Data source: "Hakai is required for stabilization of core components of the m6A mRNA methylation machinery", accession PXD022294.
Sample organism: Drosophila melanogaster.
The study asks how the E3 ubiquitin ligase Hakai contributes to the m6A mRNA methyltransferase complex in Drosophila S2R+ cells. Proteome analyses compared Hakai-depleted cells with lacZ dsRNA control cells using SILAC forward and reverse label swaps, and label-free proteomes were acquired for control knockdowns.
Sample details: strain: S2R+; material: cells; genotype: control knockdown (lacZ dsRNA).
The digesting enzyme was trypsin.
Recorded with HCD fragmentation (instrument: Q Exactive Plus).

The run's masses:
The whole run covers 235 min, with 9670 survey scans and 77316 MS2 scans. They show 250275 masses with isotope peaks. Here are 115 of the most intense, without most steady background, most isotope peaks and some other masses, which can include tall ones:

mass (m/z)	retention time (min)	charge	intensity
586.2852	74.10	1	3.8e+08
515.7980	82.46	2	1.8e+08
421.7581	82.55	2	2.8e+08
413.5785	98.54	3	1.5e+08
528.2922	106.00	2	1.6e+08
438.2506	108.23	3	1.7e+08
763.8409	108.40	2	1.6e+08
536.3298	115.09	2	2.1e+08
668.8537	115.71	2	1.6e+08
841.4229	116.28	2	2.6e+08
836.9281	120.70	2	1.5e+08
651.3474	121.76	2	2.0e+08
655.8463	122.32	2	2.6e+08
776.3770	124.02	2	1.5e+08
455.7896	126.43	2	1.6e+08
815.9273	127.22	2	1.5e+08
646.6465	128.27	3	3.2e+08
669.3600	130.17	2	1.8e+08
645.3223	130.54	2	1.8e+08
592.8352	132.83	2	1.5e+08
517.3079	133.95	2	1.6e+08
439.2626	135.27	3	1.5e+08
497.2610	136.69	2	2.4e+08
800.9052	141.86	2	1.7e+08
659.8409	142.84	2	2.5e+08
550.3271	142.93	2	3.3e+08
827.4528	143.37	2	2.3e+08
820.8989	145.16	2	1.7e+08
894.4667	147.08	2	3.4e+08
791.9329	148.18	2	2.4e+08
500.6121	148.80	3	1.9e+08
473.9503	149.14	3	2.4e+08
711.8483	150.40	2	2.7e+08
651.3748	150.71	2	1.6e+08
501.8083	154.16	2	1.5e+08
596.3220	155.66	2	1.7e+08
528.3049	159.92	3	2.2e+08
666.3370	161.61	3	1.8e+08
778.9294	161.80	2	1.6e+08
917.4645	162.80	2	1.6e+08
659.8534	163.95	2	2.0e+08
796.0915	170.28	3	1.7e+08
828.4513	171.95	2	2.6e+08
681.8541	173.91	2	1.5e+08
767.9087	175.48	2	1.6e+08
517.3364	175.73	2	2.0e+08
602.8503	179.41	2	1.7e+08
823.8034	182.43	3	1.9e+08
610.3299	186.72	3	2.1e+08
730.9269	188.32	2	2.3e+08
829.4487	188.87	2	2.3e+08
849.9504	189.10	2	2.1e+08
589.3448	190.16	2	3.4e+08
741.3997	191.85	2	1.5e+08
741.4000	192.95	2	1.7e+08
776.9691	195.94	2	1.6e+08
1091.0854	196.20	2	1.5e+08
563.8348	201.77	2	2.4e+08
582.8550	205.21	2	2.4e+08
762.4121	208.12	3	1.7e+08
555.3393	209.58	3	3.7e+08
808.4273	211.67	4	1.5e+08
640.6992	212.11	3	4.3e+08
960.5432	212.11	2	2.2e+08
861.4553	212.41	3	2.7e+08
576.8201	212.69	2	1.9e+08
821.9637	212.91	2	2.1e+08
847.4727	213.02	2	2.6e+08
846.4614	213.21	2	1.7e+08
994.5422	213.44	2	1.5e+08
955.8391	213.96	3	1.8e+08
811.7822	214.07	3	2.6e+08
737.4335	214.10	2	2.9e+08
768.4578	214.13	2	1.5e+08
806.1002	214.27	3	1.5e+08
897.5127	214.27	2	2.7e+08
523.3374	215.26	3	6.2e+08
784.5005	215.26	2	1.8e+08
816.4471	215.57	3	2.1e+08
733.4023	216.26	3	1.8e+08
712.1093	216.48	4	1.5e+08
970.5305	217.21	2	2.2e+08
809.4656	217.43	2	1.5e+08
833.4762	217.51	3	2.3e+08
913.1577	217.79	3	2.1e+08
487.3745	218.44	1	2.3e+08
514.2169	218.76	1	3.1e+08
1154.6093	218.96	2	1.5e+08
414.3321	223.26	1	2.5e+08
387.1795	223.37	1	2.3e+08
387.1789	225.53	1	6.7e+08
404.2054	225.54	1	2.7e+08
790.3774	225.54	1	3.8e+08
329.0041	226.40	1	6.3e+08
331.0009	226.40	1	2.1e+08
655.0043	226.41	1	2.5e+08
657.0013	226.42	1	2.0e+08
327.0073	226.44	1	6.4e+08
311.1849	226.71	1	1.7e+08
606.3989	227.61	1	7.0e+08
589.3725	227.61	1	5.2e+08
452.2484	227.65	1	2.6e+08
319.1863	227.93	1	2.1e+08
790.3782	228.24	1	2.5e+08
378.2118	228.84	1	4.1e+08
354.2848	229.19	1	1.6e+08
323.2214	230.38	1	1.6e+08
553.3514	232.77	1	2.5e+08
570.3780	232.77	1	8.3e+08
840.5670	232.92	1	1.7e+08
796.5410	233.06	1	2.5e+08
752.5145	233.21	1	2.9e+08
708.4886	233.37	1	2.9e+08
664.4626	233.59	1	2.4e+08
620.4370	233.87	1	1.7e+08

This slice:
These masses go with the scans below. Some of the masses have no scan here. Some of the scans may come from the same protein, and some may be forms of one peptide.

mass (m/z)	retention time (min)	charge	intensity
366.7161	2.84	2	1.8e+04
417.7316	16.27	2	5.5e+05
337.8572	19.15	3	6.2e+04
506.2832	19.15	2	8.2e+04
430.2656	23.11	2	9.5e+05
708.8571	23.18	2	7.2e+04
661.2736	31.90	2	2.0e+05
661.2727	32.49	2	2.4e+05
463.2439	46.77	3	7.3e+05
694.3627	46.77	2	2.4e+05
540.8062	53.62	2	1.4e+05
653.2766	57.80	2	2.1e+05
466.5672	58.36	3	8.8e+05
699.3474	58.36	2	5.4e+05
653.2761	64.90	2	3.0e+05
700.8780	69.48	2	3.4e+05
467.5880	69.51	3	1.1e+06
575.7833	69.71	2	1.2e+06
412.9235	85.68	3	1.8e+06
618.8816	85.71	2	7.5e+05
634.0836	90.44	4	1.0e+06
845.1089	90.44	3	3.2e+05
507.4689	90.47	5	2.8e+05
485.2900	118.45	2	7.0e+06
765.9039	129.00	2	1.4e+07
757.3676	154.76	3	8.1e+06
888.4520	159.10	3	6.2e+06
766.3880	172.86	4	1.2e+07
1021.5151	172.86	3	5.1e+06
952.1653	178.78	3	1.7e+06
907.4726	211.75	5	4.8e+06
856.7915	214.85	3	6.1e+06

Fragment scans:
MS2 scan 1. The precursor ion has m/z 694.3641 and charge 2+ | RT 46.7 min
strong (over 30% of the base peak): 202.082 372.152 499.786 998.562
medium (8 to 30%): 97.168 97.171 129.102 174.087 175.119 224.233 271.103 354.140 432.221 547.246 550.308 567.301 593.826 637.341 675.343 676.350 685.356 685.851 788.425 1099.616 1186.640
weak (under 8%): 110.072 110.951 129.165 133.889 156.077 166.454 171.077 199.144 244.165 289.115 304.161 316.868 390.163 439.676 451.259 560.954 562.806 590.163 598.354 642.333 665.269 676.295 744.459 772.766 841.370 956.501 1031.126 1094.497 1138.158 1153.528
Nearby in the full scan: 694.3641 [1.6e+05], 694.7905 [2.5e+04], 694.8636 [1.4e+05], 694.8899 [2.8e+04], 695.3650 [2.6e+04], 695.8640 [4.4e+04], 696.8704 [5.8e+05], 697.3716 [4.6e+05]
Fragment annotation: [(175.12, "y1"), (304.16, "y2"), (432.22, "y3"), (547.25, "y4"), (675.34, "y5"), (788.43, "y6"), (451.26, "y7(2+)"), (998.56, "y8"), (499.79, "y8(2+)"), (1099.62, "y9"), (550.31, "y9(2+)"), (1186.64, "y10"), (593.83, "y10(2+)"), (637.34, "y11(2+)"), (202.08, "b2"), (289.12, "b3"), (390.16, "b4"), (956.50, "b9"), (271.10, "b3-H2O"), (372.15, "b4-H2O"), (174.09, "a2"), (685.36, "p-H2O(2+)"), (685.85, "p-NH3(2+)")]
Candidate: NSSTPILKDQER
How sure: 99%

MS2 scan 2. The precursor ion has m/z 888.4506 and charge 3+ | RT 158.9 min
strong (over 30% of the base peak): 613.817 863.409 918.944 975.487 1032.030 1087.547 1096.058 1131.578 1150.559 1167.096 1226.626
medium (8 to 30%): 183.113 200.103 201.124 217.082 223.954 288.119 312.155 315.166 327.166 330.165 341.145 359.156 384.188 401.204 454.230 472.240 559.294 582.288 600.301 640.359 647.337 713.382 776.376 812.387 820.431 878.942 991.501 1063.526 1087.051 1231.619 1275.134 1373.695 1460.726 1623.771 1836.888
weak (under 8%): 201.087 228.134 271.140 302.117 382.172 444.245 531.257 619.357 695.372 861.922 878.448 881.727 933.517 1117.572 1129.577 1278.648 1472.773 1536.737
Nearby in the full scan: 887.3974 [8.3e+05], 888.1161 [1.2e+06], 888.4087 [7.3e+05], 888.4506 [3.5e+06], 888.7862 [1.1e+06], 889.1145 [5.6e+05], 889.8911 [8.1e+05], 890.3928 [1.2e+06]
Fragment annotation: [(647.34, "y5"), (776.38, "y6"), (863.41, "y7"), (1063.53, "y9"), (1150.56, "y10"), (1278.65, "y11"), (1536.74, "y13"), (1623.77, "y14"), (812.39, "y14(2+)"), (861.92, "y15(2+)"), (1836.89, "y16"), (918.94, "y16(2+)"), (975.49, "y17(2+)"), (1032.03, "y18(2+)"), (1096.06, "y19(2+)"), (1131.58, "y20(2+)"), (1167.10, "y21(2+)"), (1231.62, "y22(2+)"), (1275.13, "y23(2+)"), (201.12, "b2"), (330.17, "b3"), (401.20, "b4"), (472.24, "b5"), (600.30, "b6"), (713.38, "b7"), (315.17, "y5-H2O(2+)"), (1087.05, "y19-H2O(2+)"), (1087.55, "y19-NH3(2+)"), (183.11, "b2-H2O"), (312.16, "b3-H2O"), (454.23, "b5-H2O"), (582.29, "b6-H2O"), (695.37, "b7-H2O"), (444.25, "a5"), (200.10, "internal-AQ"), (201.09, "internal-EA"), (217.08, "internal-SE"), (228.13, "internal-LN"), (271.14, "internal-AAQ"), (288.12, "internal-SEA"), (359.16, "internal-SEAA")]
Candidate: LSEAAQLLNVSEEKSSISETELER as its M+1 isotope
How sure: 99%

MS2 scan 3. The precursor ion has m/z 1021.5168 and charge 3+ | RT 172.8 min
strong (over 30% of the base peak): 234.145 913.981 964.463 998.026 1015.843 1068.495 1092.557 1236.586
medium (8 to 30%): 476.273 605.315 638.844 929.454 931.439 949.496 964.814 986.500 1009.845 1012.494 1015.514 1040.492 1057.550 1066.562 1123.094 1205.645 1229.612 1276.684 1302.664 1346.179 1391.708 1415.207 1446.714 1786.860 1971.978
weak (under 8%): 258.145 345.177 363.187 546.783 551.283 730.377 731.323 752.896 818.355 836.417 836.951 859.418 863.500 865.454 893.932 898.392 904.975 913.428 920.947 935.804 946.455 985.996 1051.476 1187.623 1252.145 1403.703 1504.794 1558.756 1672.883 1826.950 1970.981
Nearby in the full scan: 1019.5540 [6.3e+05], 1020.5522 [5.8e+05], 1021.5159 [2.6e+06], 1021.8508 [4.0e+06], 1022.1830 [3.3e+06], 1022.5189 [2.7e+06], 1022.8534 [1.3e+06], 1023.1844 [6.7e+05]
Fragment annotation: [(234.15, "y2"), (363.19, "y3"), (476.27, "y4"), (605.32, "y5"), (964.46, "y8"), (1092.56, "y9"), (546.78, "y9(2+)"), (1205.65, "y10"), (1276.68, "y11"), (638.84, "y11(2+)"), (1391.71, "y12"), (1504.79, "y13"), (752.90, "y13(2+)"), (865.45, "y15(2+)"), (1826.95, "y16"), (913.98, "y16(2+)"), (949.50, "y17(2+)"), (998.03, "y18(2+)"), (1066.56, "y19(2+)"), (1123.09, "y20(2+)"), (1187.62, "y21(2+)"), (1252.15, "y22(2+)"), (1302.66, "y23(2+)"), (1346.18, "y24(2+)"), (935.80, "y25(3+)"), (1446.71, "y26(2+)"), (964.81, "y26(3+)"), (258.15, "b3"), (818.36, "b8"), (931.44, "b9"), (1068.50, "b10"), (1236.59, "b12"), (1558.76, "b15"), (836.42, "b16(2+)"), (1786.86, "b17"), (893.93, "b17(2+)"), (929.45, "b18(2+)"), (1970.98, "b19"), (986.00, "b19(2+)"), (1229.61, "b23(2+)"), (1415.21, "b26(2+)"), (345.18, "y3-H2O"), (946.46, "y8-H2O"), (904.98, "y16-H2O(2+)"), (1057.55, "y19-H2O(2+)"), (913.43, "b9-H2O"), (1051.48, "b10-NH3"), (920.95, "b18-NH3(2+)"), (1015.51, "p-H2O(3+)"), (1015.84, "p-NH3(3+)"), (551.28, "internal-PPQID"), (731.32, "internal-PFDELE"), (986.50, "b19(2+)+i"), (1971.98, "b19+i")]
Candidate: GLSNSTEELHPAPPQIDAIKPFDELESK
How sure: 99%

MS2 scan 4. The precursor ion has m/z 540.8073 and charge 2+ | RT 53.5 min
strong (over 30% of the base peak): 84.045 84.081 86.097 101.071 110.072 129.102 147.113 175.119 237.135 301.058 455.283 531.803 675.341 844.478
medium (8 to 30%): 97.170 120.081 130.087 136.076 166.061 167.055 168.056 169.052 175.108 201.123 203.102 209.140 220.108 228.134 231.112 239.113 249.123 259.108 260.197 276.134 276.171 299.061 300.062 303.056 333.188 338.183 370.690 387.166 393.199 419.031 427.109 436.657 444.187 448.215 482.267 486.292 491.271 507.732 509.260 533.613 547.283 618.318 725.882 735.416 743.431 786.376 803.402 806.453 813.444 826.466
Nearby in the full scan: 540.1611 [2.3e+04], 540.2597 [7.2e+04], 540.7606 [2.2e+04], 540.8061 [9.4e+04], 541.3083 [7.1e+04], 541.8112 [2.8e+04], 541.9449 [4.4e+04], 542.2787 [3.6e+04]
Fragment annotation: [(147.11, "y1"), (260.20, "y2"), (486.29, "y4"), (743.43, "y7"), (844.48, "y8"), (491.27, "y9(2+)"), (237.14, "b2"), (338.18, "b3"), (129.10, "y1-H2O"), (130.09, "y1-NH3"), (826.47, "y8-H2O"), (482.27, "y9-H2O(2+)"), (803.40, "b8-H2O"), (209.14, "a2"), (531.80, "p-H2O(2+)"), (84.05, "imm(E-H2O)"), (84.08, "imm(K-NH3)"), (86.10, "imm(L/I)"), (110.07, "imm(H)")]
Candidate: VHTVGTPEIK
How sure: 99%

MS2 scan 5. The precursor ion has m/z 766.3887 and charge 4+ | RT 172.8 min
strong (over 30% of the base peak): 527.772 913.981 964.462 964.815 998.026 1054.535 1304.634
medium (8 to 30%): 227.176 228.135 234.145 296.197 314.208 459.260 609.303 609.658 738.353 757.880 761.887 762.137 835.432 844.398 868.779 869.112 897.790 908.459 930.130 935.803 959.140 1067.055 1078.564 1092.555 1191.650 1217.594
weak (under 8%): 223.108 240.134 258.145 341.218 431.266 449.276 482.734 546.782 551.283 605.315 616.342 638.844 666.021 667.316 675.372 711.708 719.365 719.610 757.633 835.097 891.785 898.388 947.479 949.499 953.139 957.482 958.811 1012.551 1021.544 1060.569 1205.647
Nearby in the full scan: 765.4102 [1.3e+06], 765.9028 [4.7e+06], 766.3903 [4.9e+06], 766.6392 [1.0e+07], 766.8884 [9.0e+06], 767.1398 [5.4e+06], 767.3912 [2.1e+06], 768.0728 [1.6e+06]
The same neutral mass as scan 3, at another charge and at about the same time. The peaks in common include scan 3's y9(2+), y10, y11(2+), y16(2+), y17(2+), y18(2+), y25(3+) and y26(3+).
Fragment annotation: [(234.15, "y2"), (605.32, "y5"), (964.46, "y8"), (482.73, "y8(2+)"), (1092.56, "y9"), (546.78, "y9(2+)"), (1205.65, "y10"), (638.84, "y11(2+)"), (913.98, "y16(2+)"), (609.66, "y16(3+)"), (949.50, "y17(2+)"), (998.03, "y18(2+)"), (835.10, "y22(3+)"), (868.78, "y23(3+)"), (897.79, "y24(3+)"), (935.80, "y25(3+)"), (964.82, "y26(3+)"), (258.15, "b3"), (240.13, "b3-H2O"), (761.89, "p-H2O(4+)"), (762.14, "p-NH3(4+)"), (551.28, "internal-PPQID"), (835.43, "y22(3+)+i"), (869.11, "y23(3+)+i")]
Candidate: GLSNSTEELHPAPPQIDAIKPFDELESK
How sure: 99%
Likely interfering peptide: LLSYPLC[+125.0477]AEAAVR, charge 2, m/z 765.90; its peaks: b2 227.18, b3 314.21, y6 616.34, y7 844.40, y8 957.48, y9 1054.54, y10 1217.59, y11 1304.63

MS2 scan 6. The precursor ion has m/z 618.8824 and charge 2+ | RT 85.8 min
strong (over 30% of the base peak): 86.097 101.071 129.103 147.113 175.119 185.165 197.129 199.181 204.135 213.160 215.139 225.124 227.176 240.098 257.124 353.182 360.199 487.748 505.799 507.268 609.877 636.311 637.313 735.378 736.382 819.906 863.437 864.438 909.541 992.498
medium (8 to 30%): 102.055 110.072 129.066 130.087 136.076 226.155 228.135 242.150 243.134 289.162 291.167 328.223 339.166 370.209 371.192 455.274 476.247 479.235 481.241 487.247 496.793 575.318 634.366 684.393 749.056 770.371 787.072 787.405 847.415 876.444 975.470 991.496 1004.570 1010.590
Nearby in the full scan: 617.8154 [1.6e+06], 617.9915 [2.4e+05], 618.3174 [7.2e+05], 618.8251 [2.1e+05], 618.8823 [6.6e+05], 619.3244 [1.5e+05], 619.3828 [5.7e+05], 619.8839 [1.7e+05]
Fragment annotation: [(147.11, "y1"), (684.39, "y6"), (909.54, "y8"), (455.27, "y8(2+)"), (1010.59, "y9"), (505.80, "y9(2+)"), (227.18, "b2"), (328.22, "b3"), (129.10, "y1-H2O"), (130.09, "y1-NH3"), (496.79, "y9-H2O(2+)"), (199.18, "a2"), (609.88, "p-H2O(2+)"), (86.10, "imm(L/I)"), (102.06, "imm(E)")]
Candidate: ILTPKPETPLK
How sure: 90%
Likely interfering peptide: EIQQVEFANR, charge 2, m/z 617.31; its peaks: y1 175.12, b2 243.13, y2 289.16, y3 360.20, b3 371.19, y4 507.27, y5 636.31, y6 735.38, y7 863.44, y8 991.50

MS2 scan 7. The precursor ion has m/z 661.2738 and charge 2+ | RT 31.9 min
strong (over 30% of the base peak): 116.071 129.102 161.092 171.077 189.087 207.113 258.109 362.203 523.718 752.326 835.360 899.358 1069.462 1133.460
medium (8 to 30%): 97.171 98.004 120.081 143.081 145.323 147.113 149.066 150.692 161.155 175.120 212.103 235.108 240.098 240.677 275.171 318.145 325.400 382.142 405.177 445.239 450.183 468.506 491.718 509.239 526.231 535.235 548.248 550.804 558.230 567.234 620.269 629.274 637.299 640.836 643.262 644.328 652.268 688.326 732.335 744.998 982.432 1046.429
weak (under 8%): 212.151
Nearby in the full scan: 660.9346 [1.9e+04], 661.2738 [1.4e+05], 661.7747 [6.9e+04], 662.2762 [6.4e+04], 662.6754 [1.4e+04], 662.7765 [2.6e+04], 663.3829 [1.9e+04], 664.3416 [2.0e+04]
Fragment annotation: [(147.11, "y1"), (275.17, "y3"), (362.20, "y4"), (509.24, "y5"), (637.30, "y6"), (752.33, "y7"), (899.36, "y8"), (450.18, "y8(2+)"), (1046.43, "y9"), (523.72, "y9(2+)"), (1133.46, "y10"), (567.23, "y10(2+)"), (189.09, "b2"), (129.10, "y1-H2O"), (445.24, "y5-CH4SO"), (620.27, "y6-NH3"), (688.33, "y7-CH4SO"), (835.36, "y8-CH4SO"), (982.43, "y9-CH4SO"), (491.72, "y9-CH4SO(2+)"), (1069.46, "y10-CH4SO"), (535.24, "y10-CH4SO(2+)"), (558.23, "y10-H2O(2+)"), (171.08, "b2-H2O"), (258.11, "b3-H2O"), (405.18, "b4-H2O"), (161.09, "a2"), (629.27, "p-CH4SO(2+)"), (652.27, "p-H2O(2+)"), (207.11, "internal-SF-CO"), (235.11, "internal-SF"), (382.14, "internal-SFM[+15.9949]"), (120.08, "imm(F)")]
Candidate: STSFM[+15.9949]DQM[+15.9949]SGAK
How sure: 99%

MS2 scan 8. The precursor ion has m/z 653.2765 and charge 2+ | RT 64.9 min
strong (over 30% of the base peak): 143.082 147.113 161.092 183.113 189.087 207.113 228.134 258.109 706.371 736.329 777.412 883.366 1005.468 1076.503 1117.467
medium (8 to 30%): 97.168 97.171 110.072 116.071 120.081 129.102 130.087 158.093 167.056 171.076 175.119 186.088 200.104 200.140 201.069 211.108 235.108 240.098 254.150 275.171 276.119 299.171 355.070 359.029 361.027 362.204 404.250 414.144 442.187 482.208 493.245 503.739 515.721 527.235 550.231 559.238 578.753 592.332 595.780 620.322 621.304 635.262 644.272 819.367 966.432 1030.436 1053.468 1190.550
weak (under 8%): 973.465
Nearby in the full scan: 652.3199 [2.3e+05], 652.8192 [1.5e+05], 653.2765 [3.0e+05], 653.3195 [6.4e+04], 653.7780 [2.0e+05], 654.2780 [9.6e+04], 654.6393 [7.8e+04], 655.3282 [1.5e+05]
Compared with scan 7, the neutral mass is about 15.99 Da lighter. The peaks in common include scan 7's b2, y1, y3 and y4. Shifted by that mass, divided by the ion's charge: that scan's y5 to 493.25, y6 to 621.30, y7 to 736.33, y8 to 883.37, y8(2+) to 442.19.
Fragment annotation: [(147.11, "y1"), (275.17, "y3"), (362.20, "y4"), (493.25, "y5"), (621.30, "y6"), (736.33, "y7"), (883.37, "y8"), (442.19, "y8(2+)"), (1030.44, "y9"), (515.72, "y9(2+)"), (1117.47, "y10"), (559.24, "y10(2+)"), (189.09, "b2"), (276.12, "b3"), (129.10, "y1-H2O"), (130.09, "y1-NH3"), (200.14, "y2-H2O"), (819.37, "y8-CH4SO"), (966.43, "y9-CH4SO"), (1053.47, "y10-CH4SO"), (527.24, "y10-CH4SO(2+)"), (550.23, "y10-H2O(2+)"), (171.08, "b2-H2O"), (258.11, "b3-H2O"), (161.09, "a2"), (644.27, "p-H2O(2+)"), (120.08, "imm(F)")]
Candidate: STSFM[+15.9949]DQMSGAK
How sure: 99%
Likely interfering peptide: INAC[+125.0477]ANSTGTVK, charge 2, m/z 652.32; its peaks: b2 228.13, b3 299.17, y4 404.25, y6 592.33, y7 706.37, y8 777.41, y9 1005.47, y10 1076.50, y11 1190.55

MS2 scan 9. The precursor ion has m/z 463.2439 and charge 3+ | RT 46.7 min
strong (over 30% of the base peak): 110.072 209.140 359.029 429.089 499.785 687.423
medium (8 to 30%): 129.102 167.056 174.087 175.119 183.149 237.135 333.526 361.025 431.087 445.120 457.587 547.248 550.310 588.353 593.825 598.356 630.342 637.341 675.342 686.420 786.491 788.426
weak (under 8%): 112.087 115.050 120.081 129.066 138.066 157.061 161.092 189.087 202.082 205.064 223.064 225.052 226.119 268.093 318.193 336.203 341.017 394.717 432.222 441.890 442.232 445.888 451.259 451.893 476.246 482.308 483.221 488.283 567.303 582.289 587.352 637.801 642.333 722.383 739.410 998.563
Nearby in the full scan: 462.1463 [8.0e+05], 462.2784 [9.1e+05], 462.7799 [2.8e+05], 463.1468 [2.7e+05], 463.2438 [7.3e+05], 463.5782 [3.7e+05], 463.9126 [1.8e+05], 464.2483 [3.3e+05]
The same neutral mass as scan 1, at another charge and at about the same time. Shared peaks include scan 1's y5, y6, y7(2+), y8, y8(2+), y9(2+), y10(2+) and y11(2+).
Fragment annotation: [(175.12, "y1"), (432.22, "y3"), (547.25, "y4"), (675.34, "y5"), (788.43, "y6"), (394.72, "y6(2+)"), (451.26, "y7(2+)"), (998.56, "y8"), (499.79, "y8(2+)"), (550.31, "y9(2+)"), (593.83, "y10(2+)"), (637.34, "y11(2+)"), (202.08, "b2"), (582.29, "b6-H2O"), (174.09, "a2"), (112.09, "imm(R-NH3)")]
Candidate: NSSTPILKDQER
How sure: 99%

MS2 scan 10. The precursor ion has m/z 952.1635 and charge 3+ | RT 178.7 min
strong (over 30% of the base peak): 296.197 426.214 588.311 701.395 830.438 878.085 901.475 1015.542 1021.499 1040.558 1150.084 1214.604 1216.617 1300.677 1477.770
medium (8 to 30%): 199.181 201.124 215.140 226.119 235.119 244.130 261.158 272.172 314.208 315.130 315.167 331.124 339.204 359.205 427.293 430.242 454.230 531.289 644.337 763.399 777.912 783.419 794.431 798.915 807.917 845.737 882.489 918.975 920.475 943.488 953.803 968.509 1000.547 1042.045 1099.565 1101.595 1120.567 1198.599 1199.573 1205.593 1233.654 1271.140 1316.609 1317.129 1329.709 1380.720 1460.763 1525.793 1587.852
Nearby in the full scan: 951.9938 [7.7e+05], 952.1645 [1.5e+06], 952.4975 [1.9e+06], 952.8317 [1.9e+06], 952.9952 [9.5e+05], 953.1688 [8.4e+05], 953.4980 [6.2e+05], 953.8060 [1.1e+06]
Fragment annotation: [(272.17, "y2"), (359.21, "y3"), (430.24, "y4"), (531.29, "y5"), (588.31, "y6"), (701.40, "y7"), (830.44, "y8"), (901.48, "y9"), (1000.55, "y10"), (1101.60, "y11"), (1216.62, "y12"), (1329.71, "y13"), (777.91, "y15(2+)"), (920.48, "y18(2+)"), (1042.05, "y20(2+)"), (1099.57, "y21(2+)"), (1150.08, "y22(2+)"), (1214.60, "y23(2+)"), (1271.14, "y24(2+)"), (201.12, "b2"), (314.21, "b3"), (427.29, "b4"), (1015.54, "b9"), (1300.68, "b12"), (1525.79, "b14"), (763.40, "b14(2+)"), (1198.60, "y12-H2O"), (1205.59, "y23-H2O(2+)"), (296.20, "b3-H2O"), (918.98, "b17-H2O(2+)"), (968.51, "b18-H2O(2+)"), (226.12, "internal-PQ"), (339.20, "internal-PQL"), (454.23, "internal-PQLD")]
Candidate: LSLLETDSRPSTPQLDTVAELGTASPR
How sure: 99%

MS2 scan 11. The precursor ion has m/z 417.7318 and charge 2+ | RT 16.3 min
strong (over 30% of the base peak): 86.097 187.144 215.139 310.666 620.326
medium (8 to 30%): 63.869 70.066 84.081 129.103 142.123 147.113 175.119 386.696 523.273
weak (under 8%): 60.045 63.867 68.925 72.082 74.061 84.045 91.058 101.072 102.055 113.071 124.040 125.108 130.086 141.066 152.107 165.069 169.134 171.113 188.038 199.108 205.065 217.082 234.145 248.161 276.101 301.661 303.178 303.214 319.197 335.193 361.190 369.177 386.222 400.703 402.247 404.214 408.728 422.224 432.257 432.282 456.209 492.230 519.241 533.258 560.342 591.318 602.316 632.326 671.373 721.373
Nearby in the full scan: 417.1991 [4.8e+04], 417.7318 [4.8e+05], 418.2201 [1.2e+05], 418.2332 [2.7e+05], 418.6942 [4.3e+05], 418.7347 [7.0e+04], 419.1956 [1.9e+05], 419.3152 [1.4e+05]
Fragment annotation: [(147.11, "y1"), (234.15, "y2"), (335.19, "y3"), (422.22, "y4"), (523.27, "y5"), (620.33, "y6"), (310.67, "y6(2+)"), (721.37, "y7"), (361.19, "y7(2+)"), (215.14, "b2"), (129.10, "y1-H2O"), (130.09, "y1-NH3"), (404.21, "y4-H2O"), (602.32, "y6-H2O"), (301.66, "y6-H2O(2+)"), (187.14, "a2"), (408.73, "p-H2O(2+)"), (171.11, "internal-TP-CO"), (199.11, "internal-TP"), (60.05, "imm(S)"), (70.07, "imm(P)"), (74.06, "imm(T)"), (84.08, "imm(K-NH3)"), (86.10, "imm(L/I)")]
Candidate: ITPTSTSK
How sure: 99%

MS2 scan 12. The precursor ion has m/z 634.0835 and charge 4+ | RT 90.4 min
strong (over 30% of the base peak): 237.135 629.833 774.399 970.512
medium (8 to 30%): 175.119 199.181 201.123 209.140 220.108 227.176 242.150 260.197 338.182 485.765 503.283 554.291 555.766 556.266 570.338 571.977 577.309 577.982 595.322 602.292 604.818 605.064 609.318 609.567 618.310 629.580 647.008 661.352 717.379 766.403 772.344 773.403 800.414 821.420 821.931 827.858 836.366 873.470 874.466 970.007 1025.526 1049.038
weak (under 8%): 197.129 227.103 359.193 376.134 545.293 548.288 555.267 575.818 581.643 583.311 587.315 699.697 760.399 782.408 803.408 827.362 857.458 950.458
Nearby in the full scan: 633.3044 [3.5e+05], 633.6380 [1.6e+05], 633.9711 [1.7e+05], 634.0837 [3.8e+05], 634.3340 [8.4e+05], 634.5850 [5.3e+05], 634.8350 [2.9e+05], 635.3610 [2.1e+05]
Against scan 4, the neutral mass is about 1452.70 Da heavier. Recurring here: scan 4's b2, b3 and y2.
Fragment annotation: [(260.20, "y2"), (503.28, "y4"), (618.31, "y5"), (717.38, "y6"), (359.19, "y6(2+)"), (774.40, "y7"), (873.47, "y8"), (970.51, "y9"), (485.77, "y9(2+)"), (800.41, "y14(2+)"), (970.01, "y17(2+)"), (647.01, "y17(3+)"), (1049.04, "y19(2+)"), (699.70, "y19(3+)"), (766.40, "y21(3+)"), (609.32, "y22(4+)"), (237.14, "b2"), (338.18, "b3"), (595.32, "b6"), (821.42, "b8"), (782.41, "b14(2+)"), (554.29, "b15(3+)"), (587.32, "b16(3+)"), (577.31, "b6-H2O"), (803.41, "b8-H2O"), (773.40, "b14-H2O(2+)"), (821.93, "b15-H2O(2+)"), (209.14, "a2"), (629.58, "p-H2O(4+)"), (629.83, "p-NH3(4+)"), (197.13, "internal-PV"), (201.12, "internal-TV"), (227.10, "internal-PE"), (609.57, "y22(4+)+i")]
Candidate: VHTVGTPEIKEKDEPVGVDNEIK
How sure: 99%

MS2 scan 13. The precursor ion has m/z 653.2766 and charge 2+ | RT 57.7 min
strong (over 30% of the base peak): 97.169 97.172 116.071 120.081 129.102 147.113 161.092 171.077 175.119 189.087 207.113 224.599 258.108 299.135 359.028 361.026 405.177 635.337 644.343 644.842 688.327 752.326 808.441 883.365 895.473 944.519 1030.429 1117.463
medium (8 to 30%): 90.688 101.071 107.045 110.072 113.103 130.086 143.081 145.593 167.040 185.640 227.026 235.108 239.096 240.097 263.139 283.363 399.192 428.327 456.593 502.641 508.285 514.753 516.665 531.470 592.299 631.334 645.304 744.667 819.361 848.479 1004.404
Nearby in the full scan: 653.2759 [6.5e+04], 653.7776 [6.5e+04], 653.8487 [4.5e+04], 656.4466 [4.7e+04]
The same precursor as scan 8, but 7 min earlier. A modification may sit on another residue here, which would move the fragments between the two sites. Recurring here: scan 8's b2, y1, y8, y9 and y10.
Fragment annotation: [(147.11, "y1"), (752.33, "y7"), (883.37, "y8"), (1030.43, "y9"), (1117.46, "y10"), (189.09, "b2"), (129.10, "y1-H2O"), (130.09, "y1-NH3"), (688.33, "y7-CH4SO"), (819.36, "y8-CH4SO"), (171.08, "b2-H2O"), (258.11, "b3-H2O"), (405.18, "b4-H2O"), (161.09, "a2"), (101.07, "imm(Q)"), (120.08, "imm(F)")]
Candidate: STSFMDQM[+15.9949]SGAK
How sure: 90%

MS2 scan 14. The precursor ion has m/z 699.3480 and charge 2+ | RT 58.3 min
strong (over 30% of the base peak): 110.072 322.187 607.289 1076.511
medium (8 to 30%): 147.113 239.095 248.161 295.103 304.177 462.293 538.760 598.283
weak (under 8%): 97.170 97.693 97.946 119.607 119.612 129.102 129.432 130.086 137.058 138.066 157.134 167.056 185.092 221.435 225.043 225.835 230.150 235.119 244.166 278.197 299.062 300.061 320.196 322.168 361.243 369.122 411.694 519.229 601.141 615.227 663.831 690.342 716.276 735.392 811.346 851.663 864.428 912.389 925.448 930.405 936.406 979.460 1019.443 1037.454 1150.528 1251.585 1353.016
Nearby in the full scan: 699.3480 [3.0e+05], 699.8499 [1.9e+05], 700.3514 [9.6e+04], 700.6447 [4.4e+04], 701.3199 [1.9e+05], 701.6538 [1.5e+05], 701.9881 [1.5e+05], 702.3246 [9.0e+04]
Fragment annotation: [(147.11, "y1"), (248.16, "y2"), (361.24, "y3"), (462.29, "y4"), (735.39, "y7"), (864.43, "y8"), (979.46, "y9"), (1076.51, "y10"), (538.76, "y10(2+)"), (607.29, "y11(2+)"), (663.83, "y12(2+)"), (322.19, "b3"), (936.41, "b9"), (1037.45, "b10"), (519.23, "b10(2+)"), (1150.53, "b11"), (1251.59, "b12"), (129.10, "y1-H2O"), (130.09, "y1-NH3"), (230.15, "y2-H2O"), (598.28, "y11-H2O(2+)"), (304.18, "b3-H2O"), (1019.44, "b10-H2O"), (157.13, "a2"), (690.34, "p-H2O(2+)"), (235.12, "internal-HP"), (615.23, "internal-PDESAD"), (110.07, "imm(H)")]
Candidate: ALHPDESADTITK
How sure: 99%

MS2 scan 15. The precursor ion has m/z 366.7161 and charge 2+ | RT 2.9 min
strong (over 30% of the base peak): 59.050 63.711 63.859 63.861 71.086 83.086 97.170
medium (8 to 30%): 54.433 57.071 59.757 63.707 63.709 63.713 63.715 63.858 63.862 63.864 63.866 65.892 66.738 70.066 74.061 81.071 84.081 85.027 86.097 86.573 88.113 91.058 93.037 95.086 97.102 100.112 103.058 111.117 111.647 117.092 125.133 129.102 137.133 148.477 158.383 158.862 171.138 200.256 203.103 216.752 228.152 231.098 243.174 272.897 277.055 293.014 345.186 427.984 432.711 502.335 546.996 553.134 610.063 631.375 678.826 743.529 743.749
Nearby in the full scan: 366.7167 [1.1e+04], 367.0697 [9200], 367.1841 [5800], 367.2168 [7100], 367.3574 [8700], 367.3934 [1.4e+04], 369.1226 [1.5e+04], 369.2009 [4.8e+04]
Fragment annotation: no assignments
Candidate: unidentified

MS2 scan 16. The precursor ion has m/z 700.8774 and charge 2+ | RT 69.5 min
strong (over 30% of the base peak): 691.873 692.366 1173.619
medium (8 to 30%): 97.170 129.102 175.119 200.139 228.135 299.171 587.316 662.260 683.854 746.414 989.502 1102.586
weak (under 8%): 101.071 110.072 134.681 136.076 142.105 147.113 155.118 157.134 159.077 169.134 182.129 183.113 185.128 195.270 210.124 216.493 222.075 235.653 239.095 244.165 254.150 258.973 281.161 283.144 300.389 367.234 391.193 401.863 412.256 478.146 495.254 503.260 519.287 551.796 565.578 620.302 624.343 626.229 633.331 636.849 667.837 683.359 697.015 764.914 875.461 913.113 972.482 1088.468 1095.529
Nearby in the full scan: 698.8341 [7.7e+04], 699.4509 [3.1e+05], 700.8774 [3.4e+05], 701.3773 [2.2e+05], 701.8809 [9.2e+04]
Fragment annotation: [(175.12, "y1"), (391.19, "y3"), (519.29, "y4"), (633.33, "y5"), (746.41, "y6"), (875.46, "y7"), (989.50, "y8"), (495.25, "y8(2+)"), (1102.59, "y9"), (551.80, "y9(2+)"), (1173.62, "y10"), (587.32, "y10(2+)"), (636.85, "y11(2+)"), (228.14, "b2"), (299.17, "b3"), (412.26, "b4"), (972.48, "y8-NH3"), (210.12, "b2-H2O"), (281.16, "b3-H2O"), (101.07, "a1"), (200.14, "a2"), (691.87, "p-H2O(2+)"), (692.37, "p-NH3(2+)"), (157.13, "internal-AL-CO"), (185.13, "internal-AL")]
Candidate: QVALNELNKSER
How sure: 99%

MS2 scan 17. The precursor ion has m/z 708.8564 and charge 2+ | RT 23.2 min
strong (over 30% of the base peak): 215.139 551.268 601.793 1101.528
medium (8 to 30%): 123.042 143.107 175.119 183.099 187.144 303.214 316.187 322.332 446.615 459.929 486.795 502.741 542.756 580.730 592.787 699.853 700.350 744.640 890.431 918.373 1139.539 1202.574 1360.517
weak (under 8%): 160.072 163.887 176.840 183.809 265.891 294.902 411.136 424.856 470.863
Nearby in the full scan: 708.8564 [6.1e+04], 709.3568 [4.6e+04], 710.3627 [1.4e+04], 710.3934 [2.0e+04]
Fragment annotation: [(175.12, "y1"), (303.21, "y2"), (890.43, "y7"), (502.74, "y8(2+)"), (1101.53, "y9"), (551.27, "y9(2+)"), (1202.57, "y10"), (601.79, "y10(2+)"), (215.14, "b2"), (316.19, "b3"), (542.76, "y9-NH3(2+)"), (592.79, "y10-H2O(2+)"), (187.14, "a2"), (699.85, "p-H2O(2+)"), (700.35, "p-NH3(2+)")]
Candidate: TLTPNQQSDEKR
How sure: 99%

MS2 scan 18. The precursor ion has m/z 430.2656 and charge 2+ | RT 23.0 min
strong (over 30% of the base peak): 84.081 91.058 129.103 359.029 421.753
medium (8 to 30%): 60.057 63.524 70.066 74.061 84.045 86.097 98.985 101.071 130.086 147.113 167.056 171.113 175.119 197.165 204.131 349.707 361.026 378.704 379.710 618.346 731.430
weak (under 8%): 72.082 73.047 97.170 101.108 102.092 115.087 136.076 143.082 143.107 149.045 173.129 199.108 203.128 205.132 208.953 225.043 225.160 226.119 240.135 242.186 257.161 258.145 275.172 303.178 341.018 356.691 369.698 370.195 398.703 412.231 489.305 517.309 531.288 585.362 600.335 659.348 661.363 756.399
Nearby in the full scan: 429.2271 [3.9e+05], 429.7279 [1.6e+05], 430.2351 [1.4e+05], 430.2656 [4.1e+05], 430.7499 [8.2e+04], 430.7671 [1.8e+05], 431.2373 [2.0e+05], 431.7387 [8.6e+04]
Fragment annotation: [(147.11, "y1"), (275.17, "y2"), (489.31, "y4"), (618.35, "y5"), (731.43, "y6"), (242.19, "b2"), (585.36, "b5"), (129.10, "y1-H2O"), (130.09, "y1-NH3"), (257.16, "y2-H2O"), (258.15, "y2-NH3"), (600.34, "y5-H2O"), (225.16, "b2-NH3"), (101.11, "a1"), (421.75, "p-NH3(2+)"), (74.06, "imm(T)"), (84.05, "imm(E-H2O)"), (84.08, "imm(K-NH3)"), (86.10, "imm(L/I)"), (101.07, "imm(Q)")]
Candidate: KIETLQK
How sure: 99%

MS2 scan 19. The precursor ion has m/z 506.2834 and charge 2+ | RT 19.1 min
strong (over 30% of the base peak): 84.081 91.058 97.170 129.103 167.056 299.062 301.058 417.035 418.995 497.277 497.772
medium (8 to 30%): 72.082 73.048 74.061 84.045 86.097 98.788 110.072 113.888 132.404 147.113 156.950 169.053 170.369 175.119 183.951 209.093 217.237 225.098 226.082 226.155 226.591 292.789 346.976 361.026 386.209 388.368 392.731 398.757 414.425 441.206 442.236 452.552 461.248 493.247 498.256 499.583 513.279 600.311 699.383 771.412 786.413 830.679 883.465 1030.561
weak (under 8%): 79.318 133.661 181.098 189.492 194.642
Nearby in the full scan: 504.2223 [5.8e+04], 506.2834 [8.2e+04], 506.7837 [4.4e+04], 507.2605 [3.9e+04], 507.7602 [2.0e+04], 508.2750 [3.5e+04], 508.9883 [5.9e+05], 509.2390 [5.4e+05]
Fragment annotation: [(175.12, "y1"), (513.28, "y5"), (600.31, "y6"), (699.38, "y7"), (786.41, "y8"), (883.47, "y9"), (442.24, "y9(2+)"), (226.16, "b2"), (497.28, "p-H2O(2+)"), (497.77, "p-NH3(2+)"), (72.08, "imm(V)"), (84.08, "imm(K-NH3)")]
Candidate: KPSVSPSPGR
How sure: 99%

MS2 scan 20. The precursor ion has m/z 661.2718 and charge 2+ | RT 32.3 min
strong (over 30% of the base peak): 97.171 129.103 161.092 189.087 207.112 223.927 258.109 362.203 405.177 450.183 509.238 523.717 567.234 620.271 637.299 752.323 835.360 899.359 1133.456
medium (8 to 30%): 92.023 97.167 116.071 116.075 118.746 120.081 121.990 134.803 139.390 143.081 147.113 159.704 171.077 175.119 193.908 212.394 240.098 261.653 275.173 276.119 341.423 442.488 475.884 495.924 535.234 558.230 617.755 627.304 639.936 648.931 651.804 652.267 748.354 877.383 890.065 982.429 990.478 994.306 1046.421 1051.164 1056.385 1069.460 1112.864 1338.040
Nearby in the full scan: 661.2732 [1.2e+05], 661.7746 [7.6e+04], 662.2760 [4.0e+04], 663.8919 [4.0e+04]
The same precursor as scan 7 and at about the same time. Recurring here: scan 7's y6, y7, y8, y8(2+), y9, y9(2+), y10 and y10(2+).
Fragment annotation: [(147.11, "y1"), (275.17, "y3"), (362.20, "y4"), (509.24, "y5"), (637.30, "y6"), (752.32, "y7"), (899.36, "y8"), (450.18, "y8(2+)"), (1046.42, "y9"), (523.72, "y9(2+)"), (1133.46, "y10"), (567.23, "y10(2+)"), (617.76, "y11(2+)"), (189.09, "b2"), (276.12, "b3"), (129.10, "y1-H2O"), (620.27, "y6-NH3"), (835.36, "y8-CH4SO"), (982.43, "y9-CH4SO"), (1069.46, "y10-CH4SO"), (535.23, "y10-CH4SO(2+)"), (558.23, "y10-H2O(2+)"), (171.08, "b2-H2O"), (258.11, "b3-H2O"), (405.18, "b4-H2O"), (161.09, "a2"), (652.27, "p-H2O(2+)"), (120.08, "imm(F)")]
Candidate: STSFM[+15.9949]DQM[+15.9949]SGAK
How sure: 99%

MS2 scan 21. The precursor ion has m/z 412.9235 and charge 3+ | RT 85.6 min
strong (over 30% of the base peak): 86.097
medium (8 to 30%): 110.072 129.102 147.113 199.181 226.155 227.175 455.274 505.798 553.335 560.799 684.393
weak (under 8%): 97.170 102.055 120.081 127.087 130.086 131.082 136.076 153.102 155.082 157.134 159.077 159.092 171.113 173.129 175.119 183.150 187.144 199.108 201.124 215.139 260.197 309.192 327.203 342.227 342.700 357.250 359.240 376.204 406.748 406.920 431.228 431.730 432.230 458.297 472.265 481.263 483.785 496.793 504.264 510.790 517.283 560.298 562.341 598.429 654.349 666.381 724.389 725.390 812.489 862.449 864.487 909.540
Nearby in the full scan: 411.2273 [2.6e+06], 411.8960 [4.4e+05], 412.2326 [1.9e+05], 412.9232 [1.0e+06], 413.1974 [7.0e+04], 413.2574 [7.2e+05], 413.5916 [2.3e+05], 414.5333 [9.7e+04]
Same neutral mass as scan 6, at another charge and at about the same time. The peaks in common include that scan's b2, y1, y6, y8, y8(2+) and y9(2+).
Fragment annotation: [(147.11, "y1"), (260.20, "y2"), (357.25, "y3"), (458.30, "y4"), (684.39, "y6"), (342.70, "y6(2+)"), (812.49, "y7"), (406.75, "y7(2+)"), (909.54, "y8"), (455.27, "y8(2+)"), (505.80, "y9(2+)"), (562.34, "y10(2+)"), (227.18, "b2"), (129.10, "y1-H2O"), (130.09, "y1-NH3"), (666.38, "y6-H2O"), (496.79, "y9-H2O(2+)"), (553.34, "y10-H2O(2+)"), (199.18, "a2"), (406.92, "p-H2O(3+)"), (171.11, "internal-TP-CO"), (187.14, "internal-LT-CO"), (199.11, "internal-TP"), (215.14, "internal-LT"), (226.16, "internal-PK"), (309.19, "internal-TPK-H2O"), (327.20, "internal-TPK"), (86.10, "imm(L/I)"), (102.06, "imm(E)")]
Candidate: ILTPKPETPLK
How sure: 99%

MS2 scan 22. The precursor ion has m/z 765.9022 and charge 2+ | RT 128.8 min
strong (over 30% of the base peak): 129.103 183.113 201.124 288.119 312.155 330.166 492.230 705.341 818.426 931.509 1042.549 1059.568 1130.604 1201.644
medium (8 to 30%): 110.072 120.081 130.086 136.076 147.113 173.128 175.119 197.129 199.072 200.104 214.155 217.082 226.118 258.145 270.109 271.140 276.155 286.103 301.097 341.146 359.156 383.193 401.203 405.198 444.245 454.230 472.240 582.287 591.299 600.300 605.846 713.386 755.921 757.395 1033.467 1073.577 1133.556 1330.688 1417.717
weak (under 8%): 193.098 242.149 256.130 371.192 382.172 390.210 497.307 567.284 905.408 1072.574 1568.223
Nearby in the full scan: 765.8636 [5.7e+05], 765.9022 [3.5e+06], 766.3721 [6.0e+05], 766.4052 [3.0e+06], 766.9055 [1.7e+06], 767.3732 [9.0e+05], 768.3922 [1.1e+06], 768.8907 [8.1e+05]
Fragment annotation: [(147.11, "y1"), (276.16, "y2"), (405.20, "y3"), (492.23, "y4"), (591.30, "y5"), (705.34, "y6"), (818.43, "y7"), (931.51, "y8"), (1059.57, "y9"), (1130.60, "y10"), (1201.64, "y11"), (1330.69, "y12"), (1417.72, "y13"), (201.12, "b2"), (330.17, "b3"), (401.20, "b4"), (472.24, "b5"), (600.30, "b6"), (713.39, "b7"), (129.10, "y1-H2O"), (130.09, "y1-NH3"), (258.15, "y2-H2O"), (1042.55, "y9-NH3"), (183.11, "b2-H2O"), (312.16, "b3-H2O"), (383.19, "b4-H2O"), (454.23, "b5-H2O"), (582.29, "b6-H2O"), (173.13, "a2"), (444.25, "a5"), (757.40, "p-NH3(2+)"), (199.07, "internal-SE-H2O"), (200.10, "internal-AQ"), (214.16, "internal-QL-CO"), (217.08, "internal-SE"), (242.15, "internal-QL"), (270.11, "internal-SEA-H2O"), (271.14, "internal-AAQ"), (288.12, "internal-SEA"), (359.16, "internal-SEAA")]
Candidate: LSEAAQLLNVSEEK
How sure: 99%

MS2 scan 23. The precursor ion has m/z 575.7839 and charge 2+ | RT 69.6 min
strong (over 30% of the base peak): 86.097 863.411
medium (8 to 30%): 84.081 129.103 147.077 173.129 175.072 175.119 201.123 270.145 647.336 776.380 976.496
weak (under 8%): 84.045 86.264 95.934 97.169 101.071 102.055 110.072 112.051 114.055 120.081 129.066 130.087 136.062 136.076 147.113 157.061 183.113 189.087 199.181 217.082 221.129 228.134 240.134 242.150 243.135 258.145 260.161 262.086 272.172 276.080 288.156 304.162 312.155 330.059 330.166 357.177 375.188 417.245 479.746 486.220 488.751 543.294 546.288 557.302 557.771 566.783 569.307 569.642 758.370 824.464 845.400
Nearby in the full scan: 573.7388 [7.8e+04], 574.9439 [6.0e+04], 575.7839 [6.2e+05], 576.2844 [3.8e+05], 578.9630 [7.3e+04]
Fragment annotation: [(175.12, "y1"), (304.16, "y2"), (417.25, "y3"), (546.29, "y4"), (647.34, "y5"), (776.38, "y6"), (863.41, "y7"), (976.50, "y8"), (488.75, "y8(2+)"), (175.07, "b2"), (288.16, "b3"), (375.19, "b4"), (758.37, "y6-H2O"), (845.40, "y7-H2O"), (479.75, "y8-H2O(2+)"), (157.06, "b2-H2O"), (270.15, "b3-H2O"), (357.18, "b4-H2O"), (486.22, "b5-H2O"), (147.08, "a2"), (260.16, "a3"), (566.78, "p-H2O(2+)"), (173.13, "internal-SI-CO"), (183.11, "internal-SI-H2O"), (189.09, "internal-SE-CO"), (201.12, "internal-SI"), (217.08, "internal-SE"), (243.14, "internal-EL"), (312.16, "internal-ISE-H2O"), (330.17, "internal-ISE"), (84.05, "imm(E-H2O)"), (86.10, "imm(L/I)"), (102.06, "imm(E)")]
Candidate: SSISETELER
How sure: 99%

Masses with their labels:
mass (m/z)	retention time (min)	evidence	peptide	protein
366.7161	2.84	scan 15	unknown	-
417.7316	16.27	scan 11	ITPTSTSK	sle
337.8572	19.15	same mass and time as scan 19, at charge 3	KPSVSPSPGR	sle
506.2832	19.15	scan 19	KPSVSPSPGR	sle
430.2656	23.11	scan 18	KIETLQK	sle
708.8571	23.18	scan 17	TLTPNQQSDEKR	sle
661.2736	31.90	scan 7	STSFM[+15.9949]DQM[+15.9949]SGAK	sle (or a close relative)
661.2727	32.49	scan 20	STSFM[+15.9949]DQM[+15.9949]SGAK	sle (or a close relative)
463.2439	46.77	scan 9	NSSTPILKDQER	sle
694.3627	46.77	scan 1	NSSTPILKDQER	sle
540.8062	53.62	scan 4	VHTVGTPEIK	sle
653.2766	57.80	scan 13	STSFMDQM[+15.9949]SGAK	sle (or a close relative)
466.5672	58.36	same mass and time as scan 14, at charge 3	ALHPDESADTITK	sle
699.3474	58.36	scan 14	ALHPDESADTITK	sle
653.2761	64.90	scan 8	STSFM[+15.9949]DQMSGAK	sle (or a close relative)
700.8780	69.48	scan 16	QVALNELNKSER	sle (or a close relative)
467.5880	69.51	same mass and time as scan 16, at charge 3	QVALNELNKSER	sle (or a close relative)
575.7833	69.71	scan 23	SSISETELER	sle (or a close relative)
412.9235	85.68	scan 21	ILTPKPETPLK	sle
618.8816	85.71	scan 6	ILTPKPETPLK	sle
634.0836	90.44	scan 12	VHTVGTPEIKEKDEPVGVDNEIK	sle
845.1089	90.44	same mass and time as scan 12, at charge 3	VHTVGTPEIKEKDEPVGVDNEIK	sle
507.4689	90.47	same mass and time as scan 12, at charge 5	VHTVGTPEIKEKDEPVGVDNEIK	sle
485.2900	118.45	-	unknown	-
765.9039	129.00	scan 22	LSEAAQLLNVSEEK	sle (or a close relative)
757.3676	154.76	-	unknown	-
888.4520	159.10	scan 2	LSEAAQLLNVSEEKSSISETELER as its M+1 isotope	sle (or a close relative)
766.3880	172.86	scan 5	GLSNSTEELHPAPPQIDAIKPFDELESK	sle
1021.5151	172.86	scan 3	GLSNSTEELHPAPPQIDAIKPFDELESK	sle
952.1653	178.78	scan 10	LSLLETDSRPSTPQLDTVAELGTASPR	sle
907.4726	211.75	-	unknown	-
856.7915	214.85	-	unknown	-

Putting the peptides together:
- Scans 1, 2, 3, 4, 5, 6, 7, 8, 9, 10, 11, 12, 13, 14, 16, 17, 18, 19, 20, 21, 22 and 23: 16 peptides of Protein slender lobes (sle, Q8INM3). These scans cover residues 11-37, 128-149, 275-295, 318-347, 528-538, 546-585, 779-802, 805-816 and 887-898 of its 1420 residues. 5 of the peptides could also come from a close relative.